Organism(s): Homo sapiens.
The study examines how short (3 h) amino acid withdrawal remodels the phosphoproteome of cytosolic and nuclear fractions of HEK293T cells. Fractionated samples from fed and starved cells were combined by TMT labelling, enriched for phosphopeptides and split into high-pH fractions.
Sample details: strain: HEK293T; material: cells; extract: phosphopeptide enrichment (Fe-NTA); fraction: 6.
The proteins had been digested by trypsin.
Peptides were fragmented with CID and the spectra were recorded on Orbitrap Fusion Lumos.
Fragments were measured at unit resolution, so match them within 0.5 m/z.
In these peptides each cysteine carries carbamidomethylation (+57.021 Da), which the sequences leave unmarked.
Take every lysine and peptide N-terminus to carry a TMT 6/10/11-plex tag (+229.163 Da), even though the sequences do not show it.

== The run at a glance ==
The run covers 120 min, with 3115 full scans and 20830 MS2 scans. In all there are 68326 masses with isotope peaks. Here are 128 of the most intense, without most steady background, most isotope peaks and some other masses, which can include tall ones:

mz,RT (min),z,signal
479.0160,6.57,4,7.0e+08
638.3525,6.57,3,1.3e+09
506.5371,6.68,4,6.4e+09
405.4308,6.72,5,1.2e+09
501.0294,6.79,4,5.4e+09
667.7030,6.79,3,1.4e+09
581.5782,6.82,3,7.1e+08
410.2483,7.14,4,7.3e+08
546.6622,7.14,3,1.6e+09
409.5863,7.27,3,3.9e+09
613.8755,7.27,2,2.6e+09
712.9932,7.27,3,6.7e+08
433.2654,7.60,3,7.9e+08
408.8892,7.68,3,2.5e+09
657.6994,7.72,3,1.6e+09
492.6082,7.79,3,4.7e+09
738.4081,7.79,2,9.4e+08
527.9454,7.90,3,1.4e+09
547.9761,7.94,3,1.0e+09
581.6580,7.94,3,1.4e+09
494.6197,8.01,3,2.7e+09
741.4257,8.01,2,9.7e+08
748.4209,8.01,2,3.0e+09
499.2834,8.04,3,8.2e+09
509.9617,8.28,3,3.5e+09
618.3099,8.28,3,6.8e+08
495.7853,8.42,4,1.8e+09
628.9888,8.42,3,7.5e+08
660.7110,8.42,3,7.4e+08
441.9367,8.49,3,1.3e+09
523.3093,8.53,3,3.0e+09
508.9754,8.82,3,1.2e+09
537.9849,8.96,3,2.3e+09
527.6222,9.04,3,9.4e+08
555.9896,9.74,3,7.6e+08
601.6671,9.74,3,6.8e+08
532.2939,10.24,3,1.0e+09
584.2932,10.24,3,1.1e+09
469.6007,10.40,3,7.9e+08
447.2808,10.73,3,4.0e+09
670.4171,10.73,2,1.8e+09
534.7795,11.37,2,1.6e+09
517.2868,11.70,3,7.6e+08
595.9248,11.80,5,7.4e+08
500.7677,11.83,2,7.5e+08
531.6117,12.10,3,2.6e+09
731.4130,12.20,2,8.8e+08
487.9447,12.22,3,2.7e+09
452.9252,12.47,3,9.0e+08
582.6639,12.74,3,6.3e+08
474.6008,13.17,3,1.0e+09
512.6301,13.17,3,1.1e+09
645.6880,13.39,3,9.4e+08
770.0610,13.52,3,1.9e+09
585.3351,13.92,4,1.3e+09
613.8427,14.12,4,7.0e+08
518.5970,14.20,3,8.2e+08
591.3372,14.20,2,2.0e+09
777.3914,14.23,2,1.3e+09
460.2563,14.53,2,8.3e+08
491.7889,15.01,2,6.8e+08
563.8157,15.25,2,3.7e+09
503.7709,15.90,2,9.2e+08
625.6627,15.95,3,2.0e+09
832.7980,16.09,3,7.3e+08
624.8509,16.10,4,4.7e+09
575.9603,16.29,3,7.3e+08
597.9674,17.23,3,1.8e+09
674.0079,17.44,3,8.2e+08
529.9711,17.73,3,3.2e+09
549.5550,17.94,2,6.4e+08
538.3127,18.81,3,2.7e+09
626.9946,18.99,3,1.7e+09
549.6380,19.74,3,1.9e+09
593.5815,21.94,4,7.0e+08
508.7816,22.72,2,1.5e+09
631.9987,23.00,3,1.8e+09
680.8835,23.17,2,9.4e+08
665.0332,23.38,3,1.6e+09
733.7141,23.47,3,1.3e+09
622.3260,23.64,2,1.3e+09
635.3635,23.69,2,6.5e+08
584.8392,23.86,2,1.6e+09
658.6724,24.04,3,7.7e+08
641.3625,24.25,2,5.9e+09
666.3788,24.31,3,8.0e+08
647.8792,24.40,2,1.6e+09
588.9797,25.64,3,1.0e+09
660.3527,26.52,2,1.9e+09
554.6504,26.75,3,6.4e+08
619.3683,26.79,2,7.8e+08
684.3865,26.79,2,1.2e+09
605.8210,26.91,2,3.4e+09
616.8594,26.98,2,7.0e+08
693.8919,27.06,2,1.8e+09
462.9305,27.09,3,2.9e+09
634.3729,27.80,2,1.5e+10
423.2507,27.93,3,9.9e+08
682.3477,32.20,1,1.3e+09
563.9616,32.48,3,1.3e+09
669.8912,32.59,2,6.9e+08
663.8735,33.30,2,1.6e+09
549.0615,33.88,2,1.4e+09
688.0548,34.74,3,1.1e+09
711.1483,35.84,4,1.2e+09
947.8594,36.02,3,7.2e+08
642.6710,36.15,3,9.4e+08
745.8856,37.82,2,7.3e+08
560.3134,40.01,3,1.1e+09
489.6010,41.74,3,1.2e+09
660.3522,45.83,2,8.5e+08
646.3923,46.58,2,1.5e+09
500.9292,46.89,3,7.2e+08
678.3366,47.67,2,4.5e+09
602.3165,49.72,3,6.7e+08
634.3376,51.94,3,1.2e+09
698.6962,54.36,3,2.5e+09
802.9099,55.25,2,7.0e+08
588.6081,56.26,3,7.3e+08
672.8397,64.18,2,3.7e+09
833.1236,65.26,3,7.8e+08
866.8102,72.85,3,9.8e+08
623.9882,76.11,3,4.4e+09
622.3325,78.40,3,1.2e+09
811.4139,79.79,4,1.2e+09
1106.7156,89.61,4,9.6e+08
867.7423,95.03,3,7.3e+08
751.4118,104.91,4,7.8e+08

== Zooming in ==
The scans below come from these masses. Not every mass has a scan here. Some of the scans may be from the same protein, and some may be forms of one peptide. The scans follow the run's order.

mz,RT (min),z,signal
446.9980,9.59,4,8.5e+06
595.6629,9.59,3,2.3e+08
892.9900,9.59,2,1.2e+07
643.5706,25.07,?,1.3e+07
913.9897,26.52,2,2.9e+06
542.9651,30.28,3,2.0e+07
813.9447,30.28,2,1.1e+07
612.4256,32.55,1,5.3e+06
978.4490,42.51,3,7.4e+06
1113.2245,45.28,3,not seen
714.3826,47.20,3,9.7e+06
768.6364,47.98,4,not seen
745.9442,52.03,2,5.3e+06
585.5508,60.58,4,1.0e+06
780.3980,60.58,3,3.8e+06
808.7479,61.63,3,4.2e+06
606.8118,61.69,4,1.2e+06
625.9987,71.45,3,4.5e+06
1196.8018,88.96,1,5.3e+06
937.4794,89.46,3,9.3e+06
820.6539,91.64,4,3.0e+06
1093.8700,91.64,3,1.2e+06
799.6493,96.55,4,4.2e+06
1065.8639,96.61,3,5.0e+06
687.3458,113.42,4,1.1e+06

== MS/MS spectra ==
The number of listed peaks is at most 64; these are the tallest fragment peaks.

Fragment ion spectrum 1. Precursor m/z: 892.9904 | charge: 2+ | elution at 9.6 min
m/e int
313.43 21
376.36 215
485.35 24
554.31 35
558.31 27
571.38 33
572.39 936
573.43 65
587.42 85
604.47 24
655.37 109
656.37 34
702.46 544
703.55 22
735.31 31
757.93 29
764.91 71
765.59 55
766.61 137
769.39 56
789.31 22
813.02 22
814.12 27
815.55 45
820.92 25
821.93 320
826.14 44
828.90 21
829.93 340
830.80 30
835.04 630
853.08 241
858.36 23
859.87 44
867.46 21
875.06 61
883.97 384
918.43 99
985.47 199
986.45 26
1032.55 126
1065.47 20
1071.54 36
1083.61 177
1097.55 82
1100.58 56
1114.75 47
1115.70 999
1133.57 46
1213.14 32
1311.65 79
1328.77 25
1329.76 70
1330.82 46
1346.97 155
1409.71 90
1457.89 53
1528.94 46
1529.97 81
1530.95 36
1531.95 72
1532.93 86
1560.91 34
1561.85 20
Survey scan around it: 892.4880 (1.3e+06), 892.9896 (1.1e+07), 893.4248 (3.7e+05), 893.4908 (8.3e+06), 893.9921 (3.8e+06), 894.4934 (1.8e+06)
Interpreted peaks: y_1 +K at 376.36; y_3 +PV at 572.39; y_5 +NT[+79.9663] at 867.46; y_7 +SE at 1083.61; b_1 +K at 587.42; b_2 +D at 702.46; b_4 +SE at 918.43; b_5 +N at 1032.55; b_8 +T[+79.9663]PV at 1409.71; y_3-H2O at 554.31; y_4-H3PO4 at 655.37; y_4-H2O at 735.31; y_5-H3PO4 at 769.39; y_7-H3PO4 at 985.47; y_7-H2O at 1065.47; y_8-H3PO4 at 1100.58; b_6-H3PO4 at 1115.70; b_6-H3PO4++ at 558.31; b_8-H3PO4 at 1311.65; precursor-H2O++ at 883.97; y_3 isotope at 573.43; b_2 isotope at 703.55; y_7-H3PO4 isotope at 986.45
Ranked matches:
1) KDSENT[+79.9663]PVK | very strong
Protein: SWI/SNF complex subunit SMARCC1 (SMARCC1, Q92922)

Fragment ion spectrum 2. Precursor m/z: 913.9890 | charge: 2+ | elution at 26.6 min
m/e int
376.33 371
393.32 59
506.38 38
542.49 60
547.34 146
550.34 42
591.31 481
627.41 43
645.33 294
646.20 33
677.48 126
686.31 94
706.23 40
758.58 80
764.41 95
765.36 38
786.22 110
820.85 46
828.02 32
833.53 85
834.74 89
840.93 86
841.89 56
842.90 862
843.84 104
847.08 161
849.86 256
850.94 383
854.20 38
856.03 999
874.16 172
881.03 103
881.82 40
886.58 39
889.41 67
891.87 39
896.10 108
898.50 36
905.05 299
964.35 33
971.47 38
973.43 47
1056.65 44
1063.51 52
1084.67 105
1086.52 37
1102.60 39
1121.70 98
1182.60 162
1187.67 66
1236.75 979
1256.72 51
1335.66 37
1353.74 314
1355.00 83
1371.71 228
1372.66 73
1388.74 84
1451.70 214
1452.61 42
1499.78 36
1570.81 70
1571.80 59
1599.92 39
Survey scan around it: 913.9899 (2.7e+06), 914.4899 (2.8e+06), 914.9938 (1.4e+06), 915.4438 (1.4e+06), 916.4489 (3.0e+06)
Interpreted peaks: y_1 +K at 376.33; y_4 +PGD at 645.33; y_5 +L at 758.58; y_6 +Q at 886.58; y_7 +S at 973.43; y_8 +L at 1086.52; y_9 +T at 1187.67; b_8 at 1182.60; b_11 +PGD at 1451.70; y_4-H2O at 627.41; y_10-H2O at 1256.72; b_3-H3PO4 at 542.49; b_7-H3PO4 at 971.47; b_8-H3PO4 at 1084.67; b_9-H3PO4++ at 591.31; b_11-H3PO4 at 1353.74; b_11-H3PO4++ at 677.48; precursor-H2O++ at 905.05; y_4 isotope at 646.20; b_11 isotope at 1452.61
Ranked matches:
1) RS[+79.9663]STLSQLPGDK | moderate
2) RSS[+79.9663]TLSQLPGDK | very weak
Protein: C-Jun-amino-terminal kinase-interacting protein 4 (SPAG9, O60271)

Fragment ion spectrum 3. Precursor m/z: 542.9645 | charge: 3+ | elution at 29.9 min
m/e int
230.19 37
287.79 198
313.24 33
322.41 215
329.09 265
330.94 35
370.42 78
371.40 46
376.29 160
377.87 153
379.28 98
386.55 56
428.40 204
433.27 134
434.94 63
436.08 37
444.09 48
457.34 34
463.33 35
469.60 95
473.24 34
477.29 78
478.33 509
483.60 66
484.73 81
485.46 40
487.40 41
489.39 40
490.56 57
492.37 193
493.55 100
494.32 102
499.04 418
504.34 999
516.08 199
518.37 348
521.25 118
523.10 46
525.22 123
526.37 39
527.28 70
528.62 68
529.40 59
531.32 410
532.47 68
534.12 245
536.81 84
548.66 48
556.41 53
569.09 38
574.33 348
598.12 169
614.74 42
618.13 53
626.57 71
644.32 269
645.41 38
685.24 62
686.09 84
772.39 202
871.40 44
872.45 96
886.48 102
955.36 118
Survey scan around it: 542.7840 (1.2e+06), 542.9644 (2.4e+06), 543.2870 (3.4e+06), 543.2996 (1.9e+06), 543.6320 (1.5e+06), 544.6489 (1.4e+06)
Interpreted peaks: y_1 +K at 376.29; y_2 +T at 477.29; y_3 +P at 574.33; y_3++ at 287.79; y_5++ +NS[+79.9663] at 428.40; y_6++ +Q at 492.37; y_7++ +I at 548.66; b_3 +LST at 531.32; b_4 +I at 644.32; b_5 +Q at 772.39; b_6 +N at 886.48; y_3-H2O at 556.41; y_5-H3PO4++ at 379.28; b_5-H2O++ at 377.87; b_7-H3PO4++ at 478.33; b_7-H2O++ at 518.37; b_3 isotope at 532.47; b_4 isotope at 645.41
Ranked matches:
1) LSTIQNS[+79.9663]PTK | very strong
Protein: Protein SLX4IP (SLX4IP, Q5VYV7)

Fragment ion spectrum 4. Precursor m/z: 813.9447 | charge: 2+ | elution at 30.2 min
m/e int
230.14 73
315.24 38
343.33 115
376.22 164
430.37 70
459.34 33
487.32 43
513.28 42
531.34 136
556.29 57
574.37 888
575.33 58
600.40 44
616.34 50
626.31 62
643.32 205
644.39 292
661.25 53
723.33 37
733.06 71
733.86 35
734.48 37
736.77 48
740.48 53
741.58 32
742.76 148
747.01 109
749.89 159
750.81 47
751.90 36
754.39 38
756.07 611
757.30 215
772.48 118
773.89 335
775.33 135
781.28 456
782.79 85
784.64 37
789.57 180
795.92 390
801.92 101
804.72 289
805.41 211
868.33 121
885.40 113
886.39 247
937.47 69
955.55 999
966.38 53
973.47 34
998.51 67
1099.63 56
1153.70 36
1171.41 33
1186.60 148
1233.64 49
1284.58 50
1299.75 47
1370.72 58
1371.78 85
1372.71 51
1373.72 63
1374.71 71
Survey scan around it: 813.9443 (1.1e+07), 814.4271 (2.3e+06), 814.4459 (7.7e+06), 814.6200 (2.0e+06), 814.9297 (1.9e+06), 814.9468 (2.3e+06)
The same neutral mass as scan 3, in a different charge state and at about the same time. Recurring here: that scan's b_3, b_4, b_5, b_6, y_1 and y_3.
Interpreted peaks: y_1 +K at 376.22; y_3 +PT at 574.37; y_9 at 1284.58; b_1 +L at 343.33; b_2 +S at 430.37; b_3 +T at 531.34; b_4 +I at 644.39; b_5 +Q at 772.48; b_6 +N at 886.39; y_2-H2O at 459.34; y_3-H2O at 556.29; y_4-H2O at 723.33; y_6-H3PO4 at 885.40; y_6-NH3 at 966.38; y_7-H3PO4 at 998.51; y_8-H3PO4 at 1099.63; y_9-H3PO4 at 1186.60; b_3-H2O at 513.28; b_4-H2O at 626.31; b_5-H2O at 754.39; b_7-H3PO4 at 955.55; b_9-H3PO4 at 1153.70; b_9-H2O at 1233.64; a_1 at 315.24; a_4 at 616.34; y_4-H3PO4 or y_9++ at 643.32; precursor-H2O++ at 804.72; y_3 isotope at 575.33
Ranked matches:
1) LSTIQNS[+79.9663]PTK | very strong
Protein: Protein SLX4IP (SLX4IP, Q5VYV7)

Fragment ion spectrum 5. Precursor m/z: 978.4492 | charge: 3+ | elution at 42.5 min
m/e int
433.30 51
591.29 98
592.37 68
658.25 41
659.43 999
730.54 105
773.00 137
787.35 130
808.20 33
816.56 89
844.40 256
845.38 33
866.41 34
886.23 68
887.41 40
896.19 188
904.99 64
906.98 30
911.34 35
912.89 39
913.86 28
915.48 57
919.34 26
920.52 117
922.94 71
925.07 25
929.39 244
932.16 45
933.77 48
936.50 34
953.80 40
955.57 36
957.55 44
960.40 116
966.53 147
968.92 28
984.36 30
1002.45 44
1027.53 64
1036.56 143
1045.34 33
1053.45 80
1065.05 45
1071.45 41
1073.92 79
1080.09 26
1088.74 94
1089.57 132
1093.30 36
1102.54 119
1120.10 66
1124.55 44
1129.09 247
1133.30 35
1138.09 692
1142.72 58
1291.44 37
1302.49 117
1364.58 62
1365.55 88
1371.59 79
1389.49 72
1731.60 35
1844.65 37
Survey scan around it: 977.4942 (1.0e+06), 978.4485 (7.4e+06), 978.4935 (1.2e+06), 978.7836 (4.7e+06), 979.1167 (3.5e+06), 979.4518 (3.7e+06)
Interpreted peaks: y_2 +GK at 433.30; y_4 +PE at 659.43; y_5 +A at 730.54; y_6 +G at 787.35; y_7 +G at 844.40; y_8 +A at 915.48; y_10 +SS at 1089.57; y_15++ at 773.00; y_16++ +S at 816.56; y_17++ +C at 896.19; y_18++ +A at 932.16; b_8 at 984.36; b_9 +S at 1071.45; b_11 +AC at 1302.49; b_12 +S at 1389.49; b_16 at 1731.60; b_16++ at 866.41; b_17 +L at 1844.65; b_21++ at 1073.92; b_22++ +G at 1102.54; b_23++ +A at 1138.09; b_10-H2O at 1124.55; b_12-H2O at 1371.59; b_18-H2O++ at 957.55; b_20-H2O++ at 1036.56; b_21-H2O++ at 1065.05; b_23-H2O++ at 1129.09; b_18++ or y_19-H2O++ at 966.53; y_7 isotope at 845.38
Ranked matches:
1) TGS[+79.9663]PSSSASACSPGGMLSSAGGAPEGK | moderate
2) TGSPS[+79.9663]SSASACSPGGMLSSAGGAPEGK | very weak
Protein: Zinc finger protein 503 (ZNF503, Q96F45)

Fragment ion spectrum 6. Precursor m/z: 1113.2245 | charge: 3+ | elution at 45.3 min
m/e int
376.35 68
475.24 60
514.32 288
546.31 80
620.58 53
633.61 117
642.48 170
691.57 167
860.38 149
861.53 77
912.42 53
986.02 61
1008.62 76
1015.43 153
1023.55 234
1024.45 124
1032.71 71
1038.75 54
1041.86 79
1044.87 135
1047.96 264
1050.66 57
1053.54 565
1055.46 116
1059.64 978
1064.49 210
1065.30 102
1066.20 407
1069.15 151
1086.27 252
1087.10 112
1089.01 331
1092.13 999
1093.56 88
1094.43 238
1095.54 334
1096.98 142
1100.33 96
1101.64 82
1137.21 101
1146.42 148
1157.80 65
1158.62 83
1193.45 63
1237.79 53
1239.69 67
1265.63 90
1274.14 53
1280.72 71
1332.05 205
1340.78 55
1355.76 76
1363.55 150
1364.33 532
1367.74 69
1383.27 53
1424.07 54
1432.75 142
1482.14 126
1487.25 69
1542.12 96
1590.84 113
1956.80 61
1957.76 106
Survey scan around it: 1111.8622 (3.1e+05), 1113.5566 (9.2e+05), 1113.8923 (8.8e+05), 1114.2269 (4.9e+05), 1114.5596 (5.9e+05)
Interpreted peaks: y_1 +K at 376.35; y_2 +V at 475.24; y_3 +A at 546.31; y_6 +SNL at 860.38; y_7 +Y at 1023.55; y_8 +A at 1094.43; y_9 +V at 1193.45; y_10 +S at 1280.72; y_11 +S at 1367.74; y_16 at 1956.80; b_8++ at 633.61; b_9++ +D at 691.57; b_13++ at 912.42; b_14++ +M[+15.9949] at 986.02; b_18++ at 1157.80; b_19++ +Y at 1239.69; b_24++ at 1482.14; y_18-H2O++ at 1092.13; b_4-H3PO4 at 514.32; b_9-H3PO4++ at 642.48; b_20-H2O++ at 1274.14; b_23-H3PO4++ at 1383.27; b_24-H3PO4++ at 1432.75; y_21++ or b_9-H2O at 1363.55; y_6 isotope at 861.53; y_7 isotope at 1024.45
Ranked matches:
1) GGTS[+79.9663]PAKEDANQEM[+15.9949]SSVAYSNLAVK | strong
2) GGT[+79.9663]SPAKEDANQEM[+15.9949]SSVAYSNLAVK | very weak
Protein: Cbp/p300-interacting transactivator 1 (CITED1, Q99966)

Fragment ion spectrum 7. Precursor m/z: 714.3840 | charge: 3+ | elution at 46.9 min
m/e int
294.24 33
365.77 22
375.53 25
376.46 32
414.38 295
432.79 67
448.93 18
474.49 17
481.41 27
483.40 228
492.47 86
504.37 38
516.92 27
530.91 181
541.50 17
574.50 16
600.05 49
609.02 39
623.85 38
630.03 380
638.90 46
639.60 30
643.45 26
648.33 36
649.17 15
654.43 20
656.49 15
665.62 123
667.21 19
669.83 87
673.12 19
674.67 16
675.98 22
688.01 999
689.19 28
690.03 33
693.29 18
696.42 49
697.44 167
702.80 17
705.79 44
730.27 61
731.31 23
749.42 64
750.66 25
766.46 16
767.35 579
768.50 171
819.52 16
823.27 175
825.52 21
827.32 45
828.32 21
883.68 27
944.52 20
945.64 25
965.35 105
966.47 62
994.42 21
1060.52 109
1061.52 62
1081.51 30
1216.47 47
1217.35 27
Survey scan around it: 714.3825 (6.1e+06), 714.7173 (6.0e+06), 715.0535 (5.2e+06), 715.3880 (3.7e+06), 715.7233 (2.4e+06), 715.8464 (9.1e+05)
Interpreted peaks: y_2 +QK at 504.37; y_4 +PE at 730.27; y_4++ at 365.77; y_5 +P at 827.32; y_5++ at 414.38; y_6 +S[+79.9663] at 994.42; y_7 +S at 1081.51; y_10++ +PPV at 688.01; b_4 at 654.43; b_5 +I at 767.35; b_6++ +P at 432.79; b_7++ +P at 481.41; b_8 +V at 1060.52; b_8++ at 530.91; y_7-H3PO4++ at 492.47; y_10-H3PO4++ at 638.90; b_5-H2O at 749.42; b_10-H3PO4 at 1216.47; b_10-H3PO4++ at 609.02; b_11-H2O++ at 697.44; b_12-H3PO4++ at 705.79; y_4 isotope at 731.31; b_5 isotope at 768.50; y_5 isotope at 828.32; b_8 isotope at 1061.52; b_10-H3PO4 isotope at 1217.35
Ranked matches:
1) HSLSIPPVSS[+79.9663]PPEQK | very strong
Protein: Centriole and centriolar satellite protein OFD1 (OFD1, O75665)

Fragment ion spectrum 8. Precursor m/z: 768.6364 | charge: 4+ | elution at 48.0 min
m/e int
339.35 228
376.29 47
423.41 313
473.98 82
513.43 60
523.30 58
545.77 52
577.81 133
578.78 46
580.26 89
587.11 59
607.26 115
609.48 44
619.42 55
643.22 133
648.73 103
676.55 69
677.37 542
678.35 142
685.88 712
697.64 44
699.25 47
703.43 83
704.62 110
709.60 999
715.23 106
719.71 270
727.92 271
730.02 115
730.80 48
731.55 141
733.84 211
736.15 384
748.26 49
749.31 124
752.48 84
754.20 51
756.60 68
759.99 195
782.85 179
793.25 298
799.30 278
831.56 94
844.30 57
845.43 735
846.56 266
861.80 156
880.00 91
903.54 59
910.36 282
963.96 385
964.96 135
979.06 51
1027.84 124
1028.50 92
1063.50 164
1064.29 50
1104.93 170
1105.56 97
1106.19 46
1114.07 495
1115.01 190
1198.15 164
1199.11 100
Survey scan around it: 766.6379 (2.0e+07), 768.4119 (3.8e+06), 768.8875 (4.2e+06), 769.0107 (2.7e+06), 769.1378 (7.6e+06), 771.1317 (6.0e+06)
Interpreted peaks: y_1 +K at 376.29; y_2 +F at 523.30; y_3 +G at 580.26; y_4 +P at 677.37; y_4++ at 339.35; y_5 +A at 748.26; y_6 +P at 845.43; y_6++ at 423.41; y_7++ +T at 473.98; b_8 at 1028.50; b_13++ at 831.56; b_14++ +P at 880.00; b_16++ +PA at 963.96; b_17++ +Q at 1027.84; b_18++ +A at 1063.50; b_19++ +T at 1114.07; b_7-NH3 at 910.36; b_17-H3PO4++ at 979.06; b_12++ or b_13-H3PO4++ at 782.85; y_4 isotope at 678.35; y_6 isotope at 846.56
Ranked matches:
1) AQPQDSATFAHT[+79.9663]PPPAQATPAPGFK | moderate
2) AQPQDS[+79.9663]ATFAHTPPPAQATPAPGFK | very weak
3) AQPQDSAT[+79.9663]FAHTPPPAQATPAPGFK | very weak
Protein: Histone-lysine N-methyltransferase SETD1B (SETD1B, Q9UPS6)

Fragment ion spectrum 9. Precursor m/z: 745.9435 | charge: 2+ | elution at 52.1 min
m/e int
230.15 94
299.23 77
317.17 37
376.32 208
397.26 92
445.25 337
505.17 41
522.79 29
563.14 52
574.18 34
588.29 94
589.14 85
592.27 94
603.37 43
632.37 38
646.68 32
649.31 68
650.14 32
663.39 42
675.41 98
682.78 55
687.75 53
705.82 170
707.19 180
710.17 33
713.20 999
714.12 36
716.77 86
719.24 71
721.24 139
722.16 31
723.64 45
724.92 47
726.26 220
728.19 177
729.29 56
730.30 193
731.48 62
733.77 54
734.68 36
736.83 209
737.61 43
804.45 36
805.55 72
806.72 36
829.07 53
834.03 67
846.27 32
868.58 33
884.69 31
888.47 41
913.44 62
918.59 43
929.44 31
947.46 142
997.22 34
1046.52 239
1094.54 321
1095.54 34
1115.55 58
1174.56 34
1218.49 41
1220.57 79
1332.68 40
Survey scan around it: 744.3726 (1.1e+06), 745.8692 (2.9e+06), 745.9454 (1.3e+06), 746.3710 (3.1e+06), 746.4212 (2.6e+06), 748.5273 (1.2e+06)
Interpreted peaks: y_1 +K at 376.32; y_5 at 804.45; y_7 +EL at 1046.52; y_9 +AG at 1174.56; y_9++ at 588.29; b_1 +S at 317.17; b_3 +AG at 445.25; b_4 +E at 574.18; b_9 at 1115.55; precursor-H2O++ at 736.83
Ranked matches:
1) SAGELVESLK | weak
Protein: SNF-related serine/threonine-protein kinase (SNRK, Q9NRH2), if the peptide is right

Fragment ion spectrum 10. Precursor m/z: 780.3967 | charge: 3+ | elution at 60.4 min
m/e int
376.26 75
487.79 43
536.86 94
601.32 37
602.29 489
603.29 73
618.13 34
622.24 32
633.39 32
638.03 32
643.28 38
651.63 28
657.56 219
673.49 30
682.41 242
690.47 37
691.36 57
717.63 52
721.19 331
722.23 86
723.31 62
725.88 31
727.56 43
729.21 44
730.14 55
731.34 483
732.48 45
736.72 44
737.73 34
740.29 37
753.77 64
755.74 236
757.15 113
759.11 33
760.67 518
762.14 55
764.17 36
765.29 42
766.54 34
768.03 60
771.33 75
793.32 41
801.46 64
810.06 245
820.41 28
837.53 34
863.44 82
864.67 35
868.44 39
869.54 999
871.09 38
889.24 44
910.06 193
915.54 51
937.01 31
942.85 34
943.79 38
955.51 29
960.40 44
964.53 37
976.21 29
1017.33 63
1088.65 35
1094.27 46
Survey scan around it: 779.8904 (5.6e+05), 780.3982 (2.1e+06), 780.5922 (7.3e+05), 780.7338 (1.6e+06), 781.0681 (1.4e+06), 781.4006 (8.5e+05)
Interpreted peaks: y_1 +K at 376.26; y_3 +PE at 602.29; y_5 +NF at 863.44; y_10++ at 725.88; y_12++ +PA at 810.06; b_3 +S[+79.9663]PQ at 622.24; b_4 +V at 721.19; b_7 +PAA at 960.40; b_10++ +QQM[+15.9949] at 682.41; b_13++ +LNF at 869.54; y_4-H2O at 731.34; y_3 isotope at 603.29; b_4 isotope at 722.23; y_4-H2O isotope at 732.48
Ranked matches:
1) S[+79.9663]PQVPAAQQM[+15.9949]LNFPEK | very strong
Protein: SWI/SNF complex subunit SMARCC1 (SMARCC1, Q92922)

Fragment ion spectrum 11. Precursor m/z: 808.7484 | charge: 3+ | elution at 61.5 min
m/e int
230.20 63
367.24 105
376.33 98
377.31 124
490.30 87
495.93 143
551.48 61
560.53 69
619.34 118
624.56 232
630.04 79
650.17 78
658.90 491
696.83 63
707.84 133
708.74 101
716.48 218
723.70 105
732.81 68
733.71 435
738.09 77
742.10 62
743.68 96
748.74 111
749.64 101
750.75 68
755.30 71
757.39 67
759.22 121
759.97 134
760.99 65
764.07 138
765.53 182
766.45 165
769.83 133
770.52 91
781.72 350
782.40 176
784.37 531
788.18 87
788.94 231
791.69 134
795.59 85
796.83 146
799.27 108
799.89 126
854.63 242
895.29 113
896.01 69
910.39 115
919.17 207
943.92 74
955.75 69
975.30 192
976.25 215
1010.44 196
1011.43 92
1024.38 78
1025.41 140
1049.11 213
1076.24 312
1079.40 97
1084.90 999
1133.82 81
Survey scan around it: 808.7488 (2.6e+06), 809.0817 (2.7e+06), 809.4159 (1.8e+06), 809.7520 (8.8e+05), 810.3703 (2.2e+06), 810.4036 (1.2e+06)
Interpreted peaks: y_1 +K at 376.33; y_2 +K at 733.71; y_2++ at 367.24; y_4++ +QE at 495.93; y_5++ +E at 560.53; y_6++ +Q at 624.56; y_7++ +S[+79.9663] at 707.84; y_8++ +D at 765.53; y_12++ at 1024.38; b_1 +F at 377.31; b_2 +I at 490.30; b_3 +E at 619.34; b_6 +FED at 1010.44; b_10++ at 781.72; b_12++ +EK at 1025.41; y_7-H3PO4++ at 658.90; y_10-H3PO4++ at 854.63; y_11-H3PO4++ at 919.17; b_10-H3PO4++ at 732.81; b_12-H3PO4++ at 976.25; y_2-NH3 or y_8-H3PO4++ at 716.48; b_6 isotope at 1011.43
Ranked matches:
1) FIEFEDS[+79.9663]QEQEKK | very strong
Protein: C-Jun-amino-terminal kinase-interacting protein 4 (SPAG9, O60271)

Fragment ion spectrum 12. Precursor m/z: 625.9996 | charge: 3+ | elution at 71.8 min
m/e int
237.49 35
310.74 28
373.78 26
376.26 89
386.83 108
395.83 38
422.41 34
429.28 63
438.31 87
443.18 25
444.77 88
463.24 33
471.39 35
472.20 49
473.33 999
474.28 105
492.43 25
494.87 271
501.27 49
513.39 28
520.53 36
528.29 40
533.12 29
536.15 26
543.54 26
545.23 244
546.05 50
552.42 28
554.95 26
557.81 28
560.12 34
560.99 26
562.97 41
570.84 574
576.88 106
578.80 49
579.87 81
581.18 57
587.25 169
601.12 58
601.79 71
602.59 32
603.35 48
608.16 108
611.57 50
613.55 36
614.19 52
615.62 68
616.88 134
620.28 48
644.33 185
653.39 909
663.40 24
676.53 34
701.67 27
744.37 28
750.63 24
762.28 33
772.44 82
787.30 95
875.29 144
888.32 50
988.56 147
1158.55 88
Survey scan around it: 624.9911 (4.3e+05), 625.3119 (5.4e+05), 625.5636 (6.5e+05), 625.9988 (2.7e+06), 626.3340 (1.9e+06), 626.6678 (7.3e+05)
Interpreted peaks: y_1 +K at 376.26; y_2 +P at 473.33; y_3++ +F at 310.74; y_4 +S[+79.9663] at 787.30; y_5++ +T at 444.77; y_6++ +L at 501.27; y_7++ +L at 557.81; b_5 at 762.28; b_6++ +L at 438.31; b_7 +L at 988.56; b_7++ at 494.87; b_8++ +T at 545.23; y_3-NH3 at 603.35; y_5-H3PO4++ at 395.83; y_8-H3PO4++ at 552.42; y_9-H3PO4++ at 616.88; b_3-H2O at 528.29; b_5-H2O at 744.37; b_9-H3PO4 at 1158.55; b_9-H3PO4++ at 579.87; b_10-H3PO4++ at 653.39; y_2 isotope at 474.28
Ranked matches:
1) TTNESLLTS[+79.9663]FPK | strong
Protein: RB1-inducible coiled-coil protein 1 (RB1CC1, Q8TDY2)

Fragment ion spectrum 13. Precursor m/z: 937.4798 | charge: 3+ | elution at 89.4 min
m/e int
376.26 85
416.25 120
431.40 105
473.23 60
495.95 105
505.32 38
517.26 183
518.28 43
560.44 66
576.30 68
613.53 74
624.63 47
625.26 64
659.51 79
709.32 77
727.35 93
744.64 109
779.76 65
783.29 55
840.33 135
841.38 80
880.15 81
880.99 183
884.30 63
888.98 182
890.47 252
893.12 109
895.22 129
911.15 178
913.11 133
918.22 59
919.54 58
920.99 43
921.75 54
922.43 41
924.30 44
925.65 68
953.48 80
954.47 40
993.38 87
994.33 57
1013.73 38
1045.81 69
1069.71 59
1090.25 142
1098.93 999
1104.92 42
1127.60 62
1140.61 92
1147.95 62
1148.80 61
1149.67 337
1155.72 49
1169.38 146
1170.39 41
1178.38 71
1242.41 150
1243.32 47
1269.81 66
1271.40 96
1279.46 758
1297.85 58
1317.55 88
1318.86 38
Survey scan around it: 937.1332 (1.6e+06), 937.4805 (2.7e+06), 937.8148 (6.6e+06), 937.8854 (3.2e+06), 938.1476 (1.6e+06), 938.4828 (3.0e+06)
Interpreted peaks: y_1 +K at 376.26; y_2 +E at 505.32; y_3 +A at 576.30; y_5++ +RE at 431.40; y_6++ +E at 495.95; y_7++ +E at 560.44; y_17++ at 1098.93; b_1 +W at 416.25; b_2 +T at 517.26; b_4 +PI at 727.35; b_6 +LI at 953.48; b_14++ at 911.15; y_9-H3PO4 at 1317.55; y_9-H3PO4++ at 659.51; y_11-H3PO4++ at 744.64; y_17-H2O++ at 1090.25; b_19-H3PO4++ at 1169.38; b_2 isotope at 518.28; b_6 isotope at 954.47
Ranked matches:
1) WTPILISNAAVS[+79.9663]EEEREAEK | strong
2) WTPILIS[+79.9663]NAAVSEEEREAEK | very weak
Protein: Histone acetyltransferase KAT6B (KAT6B, Q8WYB5)

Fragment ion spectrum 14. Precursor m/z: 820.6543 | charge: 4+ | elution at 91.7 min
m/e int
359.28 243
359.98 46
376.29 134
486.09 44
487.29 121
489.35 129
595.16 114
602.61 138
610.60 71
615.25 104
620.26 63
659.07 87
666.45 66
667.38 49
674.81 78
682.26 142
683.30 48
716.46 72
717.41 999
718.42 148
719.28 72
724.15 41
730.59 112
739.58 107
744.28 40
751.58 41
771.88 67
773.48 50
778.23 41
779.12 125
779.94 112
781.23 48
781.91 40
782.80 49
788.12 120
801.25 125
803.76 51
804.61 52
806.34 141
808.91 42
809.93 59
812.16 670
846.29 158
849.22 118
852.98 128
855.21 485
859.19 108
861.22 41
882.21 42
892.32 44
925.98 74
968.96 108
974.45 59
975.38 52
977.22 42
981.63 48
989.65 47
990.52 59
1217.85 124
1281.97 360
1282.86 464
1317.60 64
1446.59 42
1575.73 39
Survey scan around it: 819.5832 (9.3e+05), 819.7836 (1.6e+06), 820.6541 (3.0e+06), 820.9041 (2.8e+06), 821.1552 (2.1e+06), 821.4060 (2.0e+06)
Interpreted peaks: y_1 +K at 376.29; y_2 +L at 489.35; y_3 +M at 620.26; y_4 +P at 717.41; y_5 +E at 846.29; y_6++ +K at 602.61; y_7++ +Q at 666.45; b_3 +FAF at 595.16; b_4 +S at 682.26; b_6 +PL at 892.32; b_9 +S[+79.9663]EE at 1317.60; b_10 +E at 1446.59; b_16++ at 1217.85; b_17++ +E at 1281.97; b_10-H3PO4++ at 674.81; b_11-H3PO4++ at 739.58; b_12-H3PO4++ at 803.76; b_14-H3PO4++ at 925.98; y_4++ or y_1-NH3 at 359.28; b_5 or b_11-H2O++ at 779.12; y_10++ or b_12++ at 852.98; b_4 isotope at 683.30; y_4 isotope at 718.42
Ranked matches:
1) FAFSPLS[+79.9663]EEEEEDEQKEPMLK | strong
2) FAFS[+79.9663]PLSEEEEEDEQKEPMLK | very weak
Protein: Transmembrane protein 87A (TMEM87A, Q8NBN3)

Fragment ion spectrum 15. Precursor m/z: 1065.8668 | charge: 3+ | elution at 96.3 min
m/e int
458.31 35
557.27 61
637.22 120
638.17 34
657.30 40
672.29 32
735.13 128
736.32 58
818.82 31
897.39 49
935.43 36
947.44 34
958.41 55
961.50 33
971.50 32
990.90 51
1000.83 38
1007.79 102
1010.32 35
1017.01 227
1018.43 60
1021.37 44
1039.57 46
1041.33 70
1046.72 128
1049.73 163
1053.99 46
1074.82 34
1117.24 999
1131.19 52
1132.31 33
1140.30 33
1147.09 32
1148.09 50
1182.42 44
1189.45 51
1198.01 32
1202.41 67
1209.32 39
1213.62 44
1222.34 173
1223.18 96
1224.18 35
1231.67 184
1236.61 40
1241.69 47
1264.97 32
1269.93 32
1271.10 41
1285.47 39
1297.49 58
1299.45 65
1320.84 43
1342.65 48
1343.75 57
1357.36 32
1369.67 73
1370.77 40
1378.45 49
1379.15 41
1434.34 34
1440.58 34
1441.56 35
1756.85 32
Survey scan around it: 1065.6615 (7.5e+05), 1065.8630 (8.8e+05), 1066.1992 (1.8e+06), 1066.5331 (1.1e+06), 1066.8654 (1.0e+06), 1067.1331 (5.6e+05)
Interpreted peaks: y_6 at 735.13; y_8 +TV at 935.43; y_13 at 1440.58; y_18++ at 971.50; b_2 +ID at 458.31; b_3 +V at 557.27; b_6 +PQD at 897.39; b_19++ at 1131.19; y_6-H3PO4 at 637.22; y_13-H3PO4 at 1342.65; b_9-H2O at 1236.61; b_21-H2O++ or y_23-H3PO4++ at 1222.34; y_13 isotope at 1441.56
Ranked matches:
1) IDVPQDLEDDLTATPLSHATVPQS[+79.9663]PAR | strong
Protein: SNF-related serine/threonine-protein kinase (SNRK, Q9NRH2)

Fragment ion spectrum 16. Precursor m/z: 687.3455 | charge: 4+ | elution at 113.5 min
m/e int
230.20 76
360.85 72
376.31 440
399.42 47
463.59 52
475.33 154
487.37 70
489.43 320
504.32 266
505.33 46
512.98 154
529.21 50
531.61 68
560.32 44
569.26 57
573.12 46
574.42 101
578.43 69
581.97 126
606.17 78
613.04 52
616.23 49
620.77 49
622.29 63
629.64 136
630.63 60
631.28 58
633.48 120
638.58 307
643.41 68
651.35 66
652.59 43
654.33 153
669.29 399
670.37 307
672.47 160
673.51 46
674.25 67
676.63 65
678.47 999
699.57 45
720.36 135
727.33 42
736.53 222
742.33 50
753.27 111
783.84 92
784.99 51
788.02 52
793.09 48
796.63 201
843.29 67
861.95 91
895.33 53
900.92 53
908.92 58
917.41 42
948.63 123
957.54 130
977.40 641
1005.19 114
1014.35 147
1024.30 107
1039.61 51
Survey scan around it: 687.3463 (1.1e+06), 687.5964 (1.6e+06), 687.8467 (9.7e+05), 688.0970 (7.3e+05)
Interpreted peaks: y_1 +K at 376.31; y_2 +Q at 504.32; y_3 +E at 633.48; y_4 +S at 720.36; y_8++ at 581.97; y_9++ +I at 638.58; y_11++ +QT at 753.27; y_12++ +S at 796.63; y_13++ +M at 861.95; b_6 at 895.33; b_7 +E at 1024.30; b_11++ at 736.53; b_14++ +ITD at 900.92; b_15++ +L at 957.54; b_16++ +L at 1014.35; b_4-H3PO4 at 569.26; b_11-H2O++ at 727.33; b_12-H2O++ at 783.84; b_15-H2O++ at 948.63; b_16-H2O++ at 1005.19; y_2 isotope at 505.33
Ranked matches:
1) AAQS[+79.9663]LDEMSQTITDLLSEQK | very strong
Protein: RB1-inducible coiled-coil protein 1 (RB1CC1, Q8TDY2)

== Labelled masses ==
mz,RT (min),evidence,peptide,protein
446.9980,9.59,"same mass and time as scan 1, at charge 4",KDSENT[+79.9663]PVK,SMARCC1
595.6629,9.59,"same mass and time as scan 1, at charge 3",KDSENT[+79.9663]PVK,SMARCC1
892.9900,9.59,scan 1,KDSENT[+79.9663]PVK,SMARCC1
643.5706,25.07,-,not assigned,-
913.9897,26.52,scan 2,RS[+79.9663]STLSQLPGDK (site uncertain),SPAG9
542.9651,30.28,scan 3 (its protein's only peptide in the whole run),LSTIQNS[+79.9663]PTK,SLX4IP (rests on one peptide)
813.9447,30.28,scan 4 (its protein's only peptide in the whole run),LSTIQNS[+79.9663]PTK,SLX4IP (rests on one peptide)
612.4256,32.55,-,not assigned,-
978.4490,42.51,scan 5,TGS[+79.9663]PSSSASACSPGGMLSSAGGAPEGK (site uncertain),ZNF503
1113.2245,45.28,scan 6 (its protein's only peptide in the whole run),GGTS[+79.9663]PAKEDANQEM[+15.9949]SSVAYSNLAVK (site uncertain),CITED1 (rests on one peptide)
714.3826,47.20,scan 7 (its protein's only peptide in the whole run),HSLSIPPVSS[+79.9663]PPEQK,OFD1 (rests on one peptide)
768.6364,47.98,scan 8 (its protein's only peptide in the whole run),AQPQDSATFAHT[+79.9663]PPPAQATPAPGFK (site uncertain),SETD1B (rests on one peptide)
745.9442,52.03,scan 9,SAGELVESLK (uncertain),"SNRK, if the peptide is right"
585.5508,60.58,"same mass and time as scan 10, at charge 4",S[+79.9663]PQVPAAQQM[+15.9949]LNFPEK,SMARCC1
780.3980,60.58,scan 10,S[+79.9663]PQVPAAQQM[+15.9949]LNFPEK,SMARCC1
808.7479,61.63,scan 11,FIEFEDS[+79.9663]QEQEKK,SPAG9
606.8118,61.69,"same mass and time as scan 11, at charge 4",FIEFEDS[+79.9663]QEQEKK,SPAG9
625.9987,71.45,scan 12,TTNESLLTS[+79.9663]FPK,RB1CC1
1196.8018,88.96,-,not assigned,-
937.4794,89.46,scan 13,WTPILISNAAVS[+79.9663]EEEREAEK (site uncertain),KAT6B
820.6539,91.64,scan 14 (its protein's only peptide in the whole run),FAFSPLS[+79.9663]EEEEEDEQKEPMLK (site uncertain),TMEM87A (rests on one peptide)
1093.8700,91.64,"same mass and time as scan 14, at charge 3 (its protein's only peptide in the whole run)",FAFSPLS[+79.9663]EEEEEDEQKEPMLK (site uncertain),TMEM87A (rests on one peptide)
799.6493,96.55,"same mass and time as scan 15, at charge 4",IDVPQDLEDDLTATPLSHATVPQS[+79.9663]PAR,SNRK
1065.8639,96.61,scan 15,IDVPQDLEDDLTATPLSHATVPQS[+79.9663]PAR,SNRK
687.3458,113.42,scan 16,AAQS[+79.9663]LDEMSQTITDLLSEQK,RB1CC1

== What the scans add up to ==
- Scans 1 and 10: 2 peptides of SWI/SNF complex subunit SMARCC1 (SMARCC1, Q92922). These scans cover residues 393-401 and 573-588 of its 1105 residues.
- Scans 2 and 11: 2 peptides of C-Jun-amino-terminal kinase-interacting protein 4 (SPAG9, O60271). These scans cover residues 103-115 and 592-603 of its 1321 residues.
- Scans 12 and 16: 2 peptides of RB1-inducible coiled-coil protein 1 (RB1CC1, Q8TDY2). These scans cover residues 249-260 and 621-640 of its 1594 residues.